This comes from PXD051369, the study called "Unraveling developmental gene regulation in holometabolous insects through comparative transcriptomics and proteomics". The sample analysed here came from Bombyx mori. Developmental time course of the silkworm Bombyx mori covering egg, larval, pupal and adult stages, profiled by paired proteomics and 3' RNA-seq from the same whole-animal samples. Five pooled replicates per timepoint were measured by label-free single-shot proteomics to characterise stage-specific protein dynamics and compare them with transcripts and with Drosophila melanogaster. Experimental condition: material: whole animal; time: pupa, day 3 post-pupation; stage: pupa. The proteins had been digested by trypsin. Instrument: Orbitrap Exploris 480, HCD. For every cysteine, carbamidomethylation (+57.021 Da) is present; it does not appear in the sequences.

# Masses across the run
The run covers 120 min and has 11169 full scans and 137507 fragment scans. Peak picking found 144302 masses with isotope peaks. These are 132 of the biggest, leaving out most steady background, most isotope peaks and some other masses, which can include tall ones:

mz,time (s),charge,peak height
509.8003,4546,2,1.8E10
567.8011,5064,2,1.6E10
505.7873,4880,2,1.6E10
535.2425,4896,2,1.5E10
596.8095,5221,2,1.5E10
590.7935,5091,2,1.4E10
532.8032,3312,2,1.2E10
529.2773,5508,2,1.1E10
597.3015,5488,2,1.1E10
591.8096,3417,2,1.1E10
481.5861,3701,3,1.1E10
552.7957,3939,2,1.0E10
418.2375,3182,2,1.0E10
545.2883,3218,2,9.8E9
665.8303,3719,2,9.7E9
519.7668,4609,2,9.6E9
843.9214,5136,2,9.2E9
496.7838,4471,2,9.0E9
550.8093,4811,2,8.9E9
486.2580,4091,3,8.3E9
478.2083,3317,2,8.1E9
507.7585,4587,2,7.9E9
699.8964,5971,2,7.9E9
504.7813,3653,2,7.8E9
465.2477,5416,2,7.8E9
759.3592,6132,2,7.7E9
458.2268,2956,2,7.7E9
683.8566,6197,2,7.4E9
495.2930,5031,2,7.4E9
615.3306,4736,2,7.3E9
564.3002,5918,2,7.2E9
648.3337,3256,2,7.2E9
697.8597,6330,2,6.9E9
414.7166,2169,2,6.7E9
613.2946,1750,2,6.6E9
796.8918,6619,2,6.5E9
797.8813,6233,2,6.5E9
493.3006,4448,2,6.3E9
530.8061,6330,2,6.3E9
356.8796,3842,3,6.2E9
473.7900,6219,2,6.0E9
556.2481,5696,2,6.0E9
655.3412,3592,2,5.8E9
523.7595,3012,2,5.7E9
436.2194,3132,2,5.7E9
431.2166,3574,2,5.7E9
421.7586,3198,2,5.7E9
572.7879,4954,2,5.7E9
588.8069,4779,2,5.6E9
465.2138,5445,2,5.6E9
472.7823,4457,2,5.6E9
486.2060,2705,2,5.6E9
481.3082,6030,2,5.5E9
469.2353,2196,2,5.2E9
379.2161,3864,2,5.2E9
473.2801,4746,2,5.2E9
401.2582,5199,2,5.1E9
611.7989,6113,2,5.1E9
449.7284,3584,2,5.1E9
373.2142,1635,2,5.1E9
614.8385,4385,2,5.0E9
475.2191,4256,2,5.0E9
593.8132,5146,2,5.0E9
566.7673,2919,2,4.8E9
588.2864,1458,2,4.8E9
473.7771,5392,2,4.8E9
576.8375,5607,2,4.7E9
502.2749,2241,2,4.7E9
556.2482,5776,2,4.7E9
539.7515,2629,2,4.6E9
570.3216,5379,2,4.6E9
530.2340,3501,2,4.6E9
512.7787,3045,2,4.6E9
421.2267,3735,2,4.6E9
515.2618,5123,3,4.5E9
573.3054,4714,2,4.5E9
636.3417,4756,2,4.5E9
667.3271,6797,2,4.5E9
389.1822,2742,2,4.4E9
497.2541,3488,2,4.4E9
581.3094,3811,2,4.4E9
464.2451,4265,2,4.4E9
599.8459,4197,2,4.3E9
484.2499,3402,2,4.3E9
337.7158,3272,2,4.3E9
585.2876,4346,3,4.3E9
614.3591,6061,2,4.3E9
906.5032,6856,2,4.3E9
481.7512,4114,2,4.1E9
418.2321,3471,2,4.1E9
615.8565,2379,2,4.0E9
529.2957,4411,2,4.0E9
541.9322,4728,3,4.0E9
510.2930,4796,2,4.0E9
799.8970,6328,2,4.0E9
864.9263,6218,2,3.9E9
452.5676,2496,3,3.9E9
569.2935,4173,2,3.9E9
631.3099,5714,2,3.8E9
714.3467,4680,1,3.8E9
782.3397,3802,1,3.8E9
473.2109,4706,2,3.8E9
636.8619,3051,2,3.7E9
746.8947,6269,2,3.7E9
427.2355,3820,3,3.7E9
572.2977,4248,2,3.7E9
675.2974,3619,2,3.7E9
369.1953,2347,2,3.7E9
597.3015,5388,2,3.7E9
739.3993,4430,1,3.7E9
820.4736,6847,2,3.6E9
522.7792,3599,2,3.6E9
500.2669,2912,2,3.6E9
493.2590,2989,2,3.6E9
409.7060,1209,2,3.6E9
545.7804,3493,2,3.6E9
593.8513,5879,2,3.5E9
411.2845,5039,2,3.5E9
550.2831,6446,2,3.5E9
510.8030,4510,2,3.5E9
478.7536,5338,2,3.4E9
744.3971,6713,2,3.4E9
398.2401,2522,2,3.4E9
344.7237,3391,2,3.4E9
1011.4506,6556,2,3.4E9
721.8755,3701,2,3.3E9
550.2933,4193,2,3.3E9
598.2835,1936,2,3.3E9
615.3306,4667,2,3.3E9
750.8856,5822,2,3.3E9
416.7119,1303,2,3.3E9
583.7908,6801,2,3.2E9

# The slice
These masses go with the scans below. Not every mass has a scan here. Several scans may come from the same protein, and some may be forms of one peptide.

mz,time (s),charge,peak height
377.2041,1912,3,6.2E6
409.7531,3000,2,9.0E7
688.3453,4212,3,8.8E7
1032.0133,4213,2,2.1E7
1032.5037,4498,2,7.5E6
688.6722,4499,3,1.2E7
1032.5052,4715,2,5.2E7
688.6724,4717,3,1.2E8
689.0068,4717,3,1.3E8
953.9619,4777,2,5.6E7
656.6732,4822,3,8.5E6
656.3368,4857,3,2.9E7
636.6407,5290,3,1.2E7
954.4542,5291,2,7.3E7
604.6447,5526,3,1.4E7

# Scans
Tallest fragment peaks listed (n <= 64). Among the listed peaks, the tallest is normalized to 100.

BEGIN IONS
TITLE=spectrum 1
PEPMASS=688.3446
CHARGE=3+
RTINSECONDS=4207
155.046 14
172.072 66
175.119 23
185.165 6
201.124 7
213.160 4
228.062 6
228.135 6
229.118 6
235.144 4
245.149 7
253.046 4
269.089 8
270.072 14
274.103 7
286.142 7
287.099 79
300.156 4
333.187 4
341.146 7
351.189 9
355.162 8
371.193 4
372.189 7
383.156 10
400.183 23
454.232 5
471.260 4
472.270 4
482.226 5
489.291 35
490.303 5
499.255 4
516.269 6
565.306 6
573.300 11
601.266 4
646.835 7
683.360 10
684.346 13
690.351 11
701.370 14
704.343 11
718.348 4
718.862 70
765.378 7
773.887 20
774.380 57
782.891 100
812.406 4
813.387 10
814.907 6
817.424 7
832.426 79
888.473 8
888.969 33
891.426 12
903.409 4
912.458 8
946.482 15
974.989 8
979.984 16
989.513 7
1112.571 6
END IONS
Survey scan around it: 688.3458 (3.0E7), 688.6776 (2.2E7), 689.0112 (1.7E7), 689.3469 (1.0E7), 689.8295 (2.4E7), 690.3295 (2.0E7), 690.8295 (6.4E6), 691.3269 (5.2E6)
Putative peptide: NGDLVQGSYSLVEPDGTRR [0.99]
Source protein: Putative cuticle protein (BmorCPR68, C0H6R0)
Assignments: b2-NH3 = 155.046, b2 = 172.072, y1 = 175.119, LV-CO internal = 185.165, SL internal = 201.124, LV internal = 213.160, VQ internal = 228.135, DL internal = 229.118, y4(2+) = 245.149, b3-H2O = 269.089, b3-NH3 = 270.072, DGT internal = 274.103, GDL internal = 286.142, b3 = 287.099, y6(2+) = 351.189, a4 = 372.189, b4-NH3 = 383.156, b4 = 400.183, a5 = 471.260, b5-NH3 = 482.226, y4 = 489.291, b5 = 499.255, y10(2+) = 565.306, y11(2+) = 646.835, y6-H2O = 683.360, y6-NH3 = 684.346, y12(2+) = 690.351, y6 = 701.370, y13(2+) = 718.862, y14-H2O(2+) = 773.887, y14-NH3(2+) = 774.380, y14(2+) = 782.891, y7-H2O = 812.406, y7-NH3 = 813.387, y15(2+) = 832.426, y16(2+) = 888.969, y8-NH3 = 912.458, y17(2+) = 946.482, y18(2+) = 974.989, y10-NH3 = 1112.571

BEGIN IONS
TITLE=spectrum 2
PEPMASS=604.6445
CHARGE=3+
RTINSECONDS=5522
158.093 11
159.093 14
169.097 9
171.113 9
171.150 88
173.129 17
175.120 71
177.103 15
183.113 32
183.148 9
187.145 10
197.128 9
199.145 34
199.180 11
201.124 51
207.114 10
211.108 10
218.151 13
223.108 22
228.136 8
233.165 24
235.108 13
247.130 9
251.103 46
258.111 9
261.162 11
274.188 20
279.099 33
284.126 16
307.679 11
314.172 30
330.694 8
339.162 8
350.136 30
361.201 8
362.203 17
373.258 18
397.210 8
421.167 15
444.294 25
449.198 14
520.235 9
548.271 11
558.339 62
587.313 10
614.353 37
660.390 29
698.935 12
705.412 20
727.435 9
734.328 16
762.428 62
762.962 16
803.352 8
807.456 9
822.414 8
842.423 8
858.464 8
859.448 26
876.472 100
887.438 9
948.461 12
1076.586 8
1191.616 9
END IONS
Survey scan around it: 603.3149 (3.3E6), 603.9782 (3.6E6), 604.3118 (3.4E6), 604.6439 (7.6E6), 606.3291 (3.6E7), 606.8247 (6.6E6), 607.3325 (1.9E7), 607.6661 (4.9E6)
Putative peptide: VVDYAADSINGFNAVVR at M+2 [0.99]
Source protein: Putative cuticle protein (BmorCPR68, C0H6R0)
Assignments: y1-NH3 = 158.093, AV internal = 171.113, a2 = 171.150, SI-CO internal = 173.129, y1 = 175.120, SI-H2O internal = 183.113, b2 = 199.145, SI internal = 201.124, YA-CO internal = 207.114, IN internal = 228.136, YA internal = 235.108, DY-CO internal = 251.103, AAD internal = 258.111, y2 = 274.188, DY internal = 279.099, b3 = 314.172, DYA internal = 350.136, y3 = 373.258, y4 = 444.294, b5 = 548.271, y5 = 558.339, y6 = 705.412, y7 = 762.428, y8-NH3 = 859.448, y8 = 876.472, y10 = 1076.586, y11 = 1191.616

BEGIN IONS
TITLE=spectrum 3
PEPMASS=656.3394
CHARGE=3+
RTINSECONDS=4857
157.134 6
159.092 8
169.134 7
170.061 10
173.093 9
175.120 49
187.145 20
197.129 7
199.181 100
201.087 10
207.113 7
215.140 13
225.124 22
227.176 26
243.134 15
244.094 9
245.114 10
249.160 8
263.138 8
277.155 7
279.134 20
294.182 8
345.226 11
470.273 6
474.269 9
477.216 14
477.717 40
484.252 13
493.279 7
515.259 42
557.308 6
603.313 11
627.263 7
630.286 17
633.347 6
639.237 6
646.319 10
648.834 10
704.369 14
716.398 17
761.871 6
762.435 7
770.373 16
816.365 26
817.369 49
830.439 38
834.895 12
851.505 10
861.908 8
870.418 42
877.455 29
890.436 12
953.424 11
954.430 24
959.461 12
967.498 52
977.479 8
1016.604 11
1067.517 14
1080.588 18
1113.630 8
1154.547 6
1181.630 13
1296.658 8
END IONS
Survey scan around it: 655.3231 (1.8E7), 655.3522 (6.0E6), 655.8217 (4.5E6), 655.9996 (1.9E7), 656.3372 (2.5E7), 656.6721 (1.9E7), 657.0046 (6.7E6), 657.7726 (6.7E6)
Putative peptide: RVVDYAADSIN(+0.98)GFNAVVR [0.70]
Source protein: Putative cuticle protein (BmorCPR68, C0H6R0), if the peptide is right
Assignments: y1 = 175.120, b4 = 470.273, b5 = 633.347, b6 = 704.369, y7 = 762.435, y8 = 877.455, b8 = 890.436, b9-H2O = 959.461, b9 = 977.479

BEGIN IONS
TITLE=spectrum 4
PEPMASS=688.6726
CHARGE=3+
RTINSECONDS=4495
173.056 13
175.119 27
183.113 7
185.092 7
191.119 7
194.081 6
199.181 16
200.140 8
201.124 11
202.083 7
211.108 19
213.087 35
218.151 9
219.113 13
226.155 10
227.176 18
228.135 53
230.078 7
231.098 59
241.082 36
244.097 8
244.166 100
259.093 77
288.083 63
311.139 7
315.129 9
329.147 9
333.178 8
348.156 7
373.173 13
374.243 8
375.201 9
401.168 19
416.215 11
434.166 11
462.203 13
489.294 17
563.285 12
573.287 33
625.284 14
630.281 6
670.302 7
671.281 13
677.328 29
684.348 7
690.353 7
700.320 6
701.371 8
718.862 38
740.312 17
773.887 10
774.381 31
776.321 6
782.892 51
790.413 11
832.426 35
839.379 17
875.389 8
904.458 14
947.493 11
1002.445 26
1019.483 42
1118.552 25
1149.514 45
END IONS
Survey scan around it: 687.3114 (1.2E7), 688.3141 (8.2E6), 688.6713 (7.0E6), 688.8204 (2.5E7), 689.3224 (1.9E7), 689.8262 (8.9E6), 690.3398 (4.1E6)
Compared with scan 1, this peptide measures about 0.98 Da heavier. Shared peaks include that scan's y1, y4, y6, y12(2+), y13(2+), y14(2+) and y15(2+). Moved by the same mass: scan 1's b2 to 173.056, b3 to 288.083, b4 to 401.168.
Putative peptide: N(+0.98)GDLVQGSYSLVEPDGTRR [0.95]
Source protein: Putative cuticle protein (BmorCPR68, C0H6R0)
Assignments: b2 = 173.056, y1 = 175.119, b3 = 288.083, a4 = 373.173, b4 = 401.168, y4 = 489.294, y6-NH3 = 684.348, y12(2+) = 690.353, y6 = 701.371, y13(2+) = 718.862, y14-H2O(2+) = 773.887, y14-NH3(2+) = 774.381, y14(2+) = 782.892, y15(2+) = 832.426

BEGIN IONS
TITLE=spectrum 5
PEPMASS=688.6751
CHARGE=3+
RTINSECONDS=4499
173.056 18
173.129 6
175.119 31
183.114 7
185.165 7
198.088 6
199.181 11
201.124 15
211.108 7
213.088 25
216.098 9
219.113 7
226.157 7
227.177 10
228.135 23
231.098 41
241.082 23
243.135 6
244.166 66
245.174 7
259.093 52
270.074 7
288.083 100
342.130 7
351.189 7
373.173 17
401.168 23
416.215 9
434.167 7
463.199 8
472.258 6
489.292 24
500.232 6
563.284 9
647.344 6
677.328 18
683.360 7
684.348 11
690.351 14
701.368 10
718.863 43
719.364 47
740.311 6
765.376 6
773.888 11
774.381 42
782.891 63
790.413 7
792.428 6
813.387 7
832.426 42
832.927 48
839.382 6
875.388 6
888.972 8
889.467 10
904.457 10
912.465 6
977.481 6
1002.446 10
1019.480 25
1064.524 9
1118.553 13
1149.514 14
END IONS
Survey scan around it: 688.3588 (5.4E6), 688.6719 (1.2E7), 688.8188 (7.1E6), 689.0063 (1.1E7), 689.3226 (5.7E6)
The same precursor as scan 4 and at about the same time. Recurring here: scan 4's b4, y1, y4, y6, y12(2+), y13(2+), y14(2+) and y15(2+).
Putative peptide: N(+0.98)GDLVQGSYSLVEPDGTRR [0.95]
Source protein: Putative cuticle protein (BmorCPR68, C0H6R0)
Assignments: b2 = 173.056, SL-CO internal = 173.129, y1 = 175.119, SL-H2O internal = 183.114, SL internal = 201.124, PD internal = 213.088, VQ internal = 228.135, b3-H2O = 270.074, b3 = 288.083, EPD internal = 342.130, y6(2+) = 351.189, a4 = 373.173, b4 = 401.168, y4 = 489.292, b5 = 500.232, y6-H2O = 683.360, y6-NH3 = 684.348, y12(2+) = 690.351, y6 = 701.368, y13(2+) = 718.863, y13(2+) isotope = 719.364, y14-H2O(2+) = 773.888, y14-NH3(2+) = 774.381, y14(2+) = 782.891, y7-NH3 = 813.387, y15(2+) = 832.426, y15(2+) isotope = 832.927, y16(2+) = 888.972, y16(2+) isotope = 889.467

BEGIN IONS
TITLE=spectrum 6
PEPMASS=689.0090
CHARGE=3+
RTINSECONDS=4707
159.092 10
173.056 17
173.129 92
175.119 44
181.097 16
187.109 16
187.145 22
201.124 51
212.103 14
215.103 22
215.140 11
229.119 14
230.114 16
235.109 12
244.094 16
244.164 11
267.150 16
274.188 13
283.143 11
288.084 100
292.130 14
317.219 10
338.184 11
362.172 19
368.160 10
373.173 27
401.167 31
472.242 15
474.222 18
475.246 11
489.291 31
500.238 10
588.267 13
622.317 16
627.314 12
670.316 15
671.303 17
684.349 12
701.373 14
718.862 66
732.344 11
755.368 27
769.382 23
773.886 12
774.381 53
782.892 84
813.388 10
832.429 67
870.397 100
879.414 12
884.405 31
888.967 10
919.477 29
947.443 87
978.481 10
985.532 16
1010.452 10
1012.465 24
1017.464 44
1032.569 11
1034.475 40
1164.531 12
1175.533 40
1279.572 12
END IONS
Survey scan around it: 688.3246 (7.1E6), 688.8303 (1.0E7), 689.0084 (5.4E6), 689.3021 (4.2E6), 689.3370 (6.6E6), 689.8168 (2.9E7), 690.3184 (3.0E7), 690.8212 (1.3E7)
Putative peptide: N(+0.98)GDLVQGSYSLVEPDGTRR at M+1 [0.90]
Source protein: Putative cuticle protein (BmorCPR68, C0H6R0)
Assignments: b2 = 173.056, y1 = 175.119, b3 = 288.084, a4 = 373.173, b4 = 401.167, a5 = 472.242, y4 = 489.291, b5 = 500.238, y6-NH3 = 684.349, y6 = 701.373, y13(2+) = 718.862, y14-H2O(2+) = 773.886, y14-NH3(2+) = 774.381, y14(2+) = 782.892, y7-NH3 = 813.388, y15(2+) = 832.429, y16(2+) = 888.967

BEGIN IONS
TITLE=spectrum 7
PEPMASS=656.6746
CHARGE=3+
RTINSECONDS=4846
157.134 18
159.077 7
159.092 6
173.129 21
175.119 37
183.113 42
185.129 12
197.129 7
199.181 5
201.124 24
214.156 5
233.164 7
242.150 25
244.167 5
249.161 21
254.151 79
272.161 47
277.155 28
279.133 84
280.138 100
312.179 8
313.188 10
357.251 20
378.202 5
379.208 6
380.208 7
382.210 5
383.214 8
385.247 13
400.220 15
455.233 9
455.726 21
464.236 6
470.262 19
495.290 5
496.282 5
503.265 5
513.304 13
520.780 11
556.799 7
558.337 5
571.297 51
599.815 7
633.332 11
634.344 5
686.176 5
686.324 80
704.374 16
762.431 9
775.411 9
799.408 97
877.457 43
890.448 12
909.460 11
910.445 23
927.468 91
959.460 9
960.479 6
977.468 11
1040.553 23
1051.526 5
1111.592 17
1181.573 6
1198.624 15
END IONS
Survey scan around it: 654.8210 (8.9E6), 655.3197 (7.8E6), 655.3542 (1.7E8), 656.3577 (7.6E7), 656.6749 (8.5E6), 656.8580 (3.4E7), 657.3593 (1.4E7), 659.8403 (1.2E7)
Putative peptide: RVVDYAADSIN(+0.98)GFNAVVR at M+1 [0.80]
Source protein: Putative cuticle protein (BmorCPR68, C0H6R0), if the peptide is right
Assignments: y1 = 175.119, b7-H2O(2+) = 379.208, y5 = 558.337, b5 = 633.332, b6 = 704.374, y7 = 762.431, b7 = 775.411, y8 = 877.457, b8 = 890.448, b9-H2O = 959.460, b9 = 977.468

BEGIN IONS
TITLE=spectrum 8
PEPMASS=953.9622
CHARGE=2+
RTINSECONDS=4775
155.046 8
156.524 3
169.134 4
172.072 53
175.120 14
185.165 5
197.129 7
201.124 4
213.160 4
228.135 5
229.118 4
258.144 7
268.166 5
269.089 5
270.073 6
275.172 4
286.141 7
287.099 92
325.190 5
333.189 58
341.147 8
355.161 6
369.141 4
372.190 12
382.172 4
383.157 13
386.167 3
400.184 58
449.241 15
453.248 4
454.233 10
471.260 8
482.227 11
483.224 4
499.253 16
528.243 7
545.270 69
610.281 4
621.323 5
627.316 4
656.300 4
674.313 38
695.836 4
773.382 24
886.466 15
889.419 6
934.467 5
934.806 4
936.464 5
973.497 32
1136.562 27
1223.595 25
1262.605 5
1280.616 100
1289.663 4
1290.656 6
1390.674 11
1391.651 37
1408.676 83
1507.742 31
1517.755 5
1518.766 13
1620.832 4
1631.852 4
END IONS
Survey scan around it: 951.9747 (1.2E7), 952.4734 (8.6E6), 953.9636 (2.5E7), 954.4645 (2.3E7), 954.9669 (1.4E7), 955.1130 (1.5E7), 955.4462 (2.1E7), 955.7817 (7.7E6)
Compared with scan 1, this peptide measures about 156.10 Da lighter. Shared peaks include that scan's b2, b3, b4, b5 and y1. Shifted by that mass: that scan's y4 to 333.189 (y3 here), y6 to 545.270 (y5 here).
Putative peptide: NGDLVQGSYSLVEPDGTR [0.99]
Source protein: Putative cuticle protein (BmorCPR68, C0H6R0)
Assignments: b2-NH3 = 155.046, b2 = 172.072, y1 = 175.120, LV-CO internal = 185.165, SL internal = 201.124, LV internal = 213.160, VQ internal = 228.135, DL internal = 229.118, b3-H2O = 269.089, b3-NH3 = 270.073, GDL internal = 286.141, b3 = 287.099, y3 = 333.189, a4 = 372.190, b4-H2O = 382.172, b4-NH3 = 383.157, b4 = 400.184, a5 = 471.260, b5-NH3 = 482.227, b5 = 499.253, y5-NH3 = 528.243, y5 = 545.270, b6-NH3 = 610.281, b6 = 627.316, y6-H2O = 656.300, y6 = 674.313, y13-H2O(2+) = 695.836, y7 = 773.382, y8 = 886.466, y9 = 973.497, y10 = 1136.562, y11 = 1223.595, y12-H2O = 1262.605, y12 = 1280.616, y13-H2O = 1390.674, y13-NH3 = 1391.651, y13 = 1408.676, y14 = 1507.742, y15 = 1620.832

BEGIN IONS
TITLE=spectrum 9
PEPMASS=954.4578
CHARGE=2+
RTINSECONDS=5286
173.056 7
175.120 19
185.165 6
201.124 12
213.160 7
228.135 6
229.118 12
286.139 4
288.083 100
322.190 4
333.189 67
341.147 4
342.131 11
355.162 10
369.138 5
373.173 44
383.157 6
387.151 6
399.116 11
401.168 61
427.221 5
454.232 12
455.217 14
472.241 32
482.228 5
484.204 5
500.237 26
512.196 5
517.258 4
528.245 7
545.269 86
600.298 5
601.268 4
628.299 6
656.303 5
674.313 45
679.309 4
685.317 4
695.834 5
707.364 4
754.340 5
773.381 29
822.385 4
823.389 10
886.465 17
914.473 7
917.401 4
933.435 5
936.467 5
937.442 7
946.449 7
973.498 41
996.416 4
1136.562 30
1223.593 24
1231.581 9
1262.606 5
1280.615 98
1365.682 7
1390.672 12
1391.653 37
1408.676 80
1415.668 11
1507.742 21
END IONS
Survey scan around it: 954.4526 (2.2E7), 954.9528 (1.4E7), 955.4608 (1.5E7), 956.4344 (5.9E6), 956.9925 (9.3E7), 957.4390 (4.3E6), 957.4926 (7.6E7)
Compared with scan 8, this peptide measures about 0.99 Da heavier. The peaks in common include that scan's y7, y8, y9, y10, y11, y12, y13 and y14. Moved by the same mass: that scan's b3 to 288.083, b4 to 401.168, b5 to 500.237, b6 to 628.299.
Putative peptide: N(+0.98)GDLVQGSYSLVEPDGTR [0.98]
Source protein: Putative cuticle protein (BmorCPR68, C0H6R0)
Assignments: b2 = 173.056, y1 = 175.120, LV-CO internal = 185.165, SL internal = 201.124, LV internal = 213.160, VQ internal = 228.135, DL internal = 229.118, GDL internal = 286.139, b3 = 288.083, y3 = 333.189, EPD internal = 342.131, a4 = 373.173, b4-H2O = 383.157, b4 = 401.168, a5 = 472.241, b5-H2O = 482.228, b5 = 500.237, y5-NH3 = 528.245, y5 = 545.269, a6 = 600.298, b6 = 628.299, y6-H2O = 656.303, y6 = 674.313, b7 = 685.317, y13-H2O(2+) = 695.834, b8-H2O = 754.340, y7 = 773.381, y8 = 886.465, b9-H2O = 917.401, y9 = 973.498, y10 = 1136.562, y11 = 1223.593, y12-H2O = 1262.606, y12 = 1280.615, y13-H2O = 1390.672, y13-NH3 = 1391.653, y13 = 1408.676, y14 = 1507.742

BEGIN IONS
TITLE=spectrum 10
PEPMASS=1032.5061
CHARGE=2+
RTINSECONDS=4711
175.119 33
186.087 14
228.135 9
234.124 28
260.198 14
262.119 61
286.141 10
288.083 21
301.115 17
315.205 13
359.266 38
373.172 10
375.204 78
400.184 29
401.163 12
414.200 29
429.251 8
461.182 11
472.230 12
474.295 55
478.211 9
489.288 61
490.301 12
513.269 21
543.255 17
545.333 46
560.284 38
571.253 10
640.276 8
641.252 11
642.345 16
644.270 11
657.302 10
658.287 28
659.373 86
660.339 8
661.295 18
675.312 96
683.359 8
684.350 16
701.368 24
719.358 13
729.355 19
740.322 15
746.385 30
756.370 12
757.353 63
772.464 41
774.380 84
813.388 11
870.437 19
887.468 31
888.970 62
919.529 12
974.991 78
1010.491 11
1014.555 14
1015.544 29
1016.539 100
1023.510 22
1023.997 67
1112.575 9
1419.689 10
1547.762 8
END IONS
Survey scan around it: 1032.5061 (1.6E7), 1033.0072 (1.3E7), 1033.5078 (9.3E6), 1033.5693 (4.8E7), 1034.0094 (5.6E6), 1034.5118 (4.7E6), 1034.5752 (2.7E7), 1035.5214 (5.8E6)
Same neutral mass as scan 4, at another charge, but 4 min later. Shared peaks include scan 4's b3, b4, y1, y4 and y6.
Putative peptide: N(+0.98)GDLVQGSYSLVEPDGTRR [0.90]
Source protein: Putative cuticle protein (BmorCPR68, C0H6R0)
Assignments: y1 = 175.119, GDL internal = 286.141, b3 = 288.083, a4 = 373.172, b4 = 401.163, y4 = 489.288, y9-NH3(2+) = 513.269, y6-H2O = 683.359, y6-NH3 = 684.350, y6 = 701.368, y14-NH3(2+) = 774.380, y7-NH3 = 813.388, y16(2+) = 888.970, y18(2+) = 974.991, precursor-H2O(2+) = 1023.510, precursor-NH3(2+) = 1023.997, y10-NH3 = 1112.575, y13-NH3 = 1419.689, y14-NH3 = 1547.762

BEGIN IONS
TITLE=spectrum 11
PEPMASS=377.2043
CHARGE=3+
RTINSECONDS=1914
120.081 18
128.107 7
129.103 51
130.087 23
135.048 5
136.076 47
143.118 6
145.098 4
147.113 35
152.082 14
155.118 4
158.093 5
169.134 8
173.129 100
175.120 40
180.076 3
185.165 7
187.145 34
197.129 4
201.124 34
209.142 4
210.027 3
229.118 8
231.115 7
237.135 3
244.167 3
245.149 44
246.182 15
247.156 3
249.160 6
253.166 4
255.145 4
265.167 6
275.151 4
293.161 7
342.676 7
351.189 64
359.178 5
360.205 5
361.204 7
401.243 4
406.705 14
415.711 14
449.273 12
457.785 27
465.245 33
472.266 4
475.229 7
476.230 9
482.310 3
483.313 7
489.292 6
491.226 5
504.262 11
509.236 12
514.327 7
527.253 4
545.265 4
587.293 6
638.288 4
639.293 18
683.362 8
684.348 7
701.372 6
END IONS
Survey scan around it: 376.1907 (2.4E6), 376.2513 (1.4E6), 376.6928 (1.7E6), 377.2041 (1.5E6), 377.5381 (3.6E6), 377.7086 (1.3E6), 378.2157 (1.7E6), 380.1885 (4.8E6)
Against scan 1, this peptide measures about 933.42 Da lighter. Shared peaks include scan 1's y1, y4, y4(2+), y6 and y6(2+).
Putative peptide: SLVEPDGTRR [0.99]
Source protein: Putative cuticle protein (BmorCPR68, C0H6R0)
Assignments: y1-NH3 = 158.093, a2 = 173.129, y1 = 175.120, b2 = 201.124, VE internal = 229.118, y4(2+) = 245.149, y6-NH3(2+) = 342.676, y6(2+) = 351.189, y7-H2O(2+) = 406.705, y7(2+) = 415.711, y8(2+) = 465.245, y4-NH3 = 472.266, y4 = 489.292, y5-NH3 = 587.293, y6-H2O = 683.362, y6-NH3 = 684.348, y6 = 701.372

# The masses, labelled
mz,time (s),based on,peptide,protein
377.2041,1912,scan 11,SLVEPDGTRR,BmorCPR68
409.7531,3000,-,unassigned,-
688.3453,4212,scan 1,NGDLVQGSYSLVEPDGTRR,BmorCPR68
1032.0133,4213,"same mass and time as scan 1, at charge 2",NGDLVQGSYSLVEPDGTRR,BmorCPR68
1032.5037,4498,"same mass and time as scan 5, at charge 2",N(+0.98)GDLVQGSYSLVEPDGTRR,BmorCPR68
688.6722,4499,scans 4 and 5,N(+0.98)GDLVQGSYSLVEPDGTRR,BmorCPR68
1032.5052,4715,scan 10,N(+0.98)GDLVQGSYSLVEPDGTRR,BmorCPR68
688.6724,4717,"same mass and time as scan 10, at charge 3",N(+0.98)GDLVQGSYSLVEPDGTRR,BmorCPR68
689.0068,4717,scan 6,N(+0.98)GDLVQGSYSLVEPDGTRR at M+1,BmorCPR68
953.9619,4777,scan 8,NGDLVQGSYSLVEPDGTR,BmorCPR68
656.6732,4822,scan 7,RVVDYAADSIN(+0.98)GFNAVVR at M+1 (uncertain),"BmorCPR68, if the peptide is right"
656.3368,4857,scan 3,RVVDYAADSIN(+0.98)GFNAVVR (uncertain),"BmorCPR68, if the peptide is right"
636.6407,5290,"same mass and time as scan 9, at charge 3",N(+0.98)GDLVQGSYSLVEPDGTR,BmorCPR68
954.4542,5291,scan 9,N(+0.98)GDLVQGSYSLVEPDGTR,BmorCPR68
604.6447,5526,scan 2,VVDYAADSINGFNAVVR at M+2,BmorCPR68

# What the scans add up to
- Scans 1, 2, 4, 5, 6, 8, 9, 10 and 11: 4 peptides of Putative cuticle protein (BmorCPR68, C0H6R0). These scans cover residues 71-106 of its 316 residues. Scans 3 and 7 may belong here too.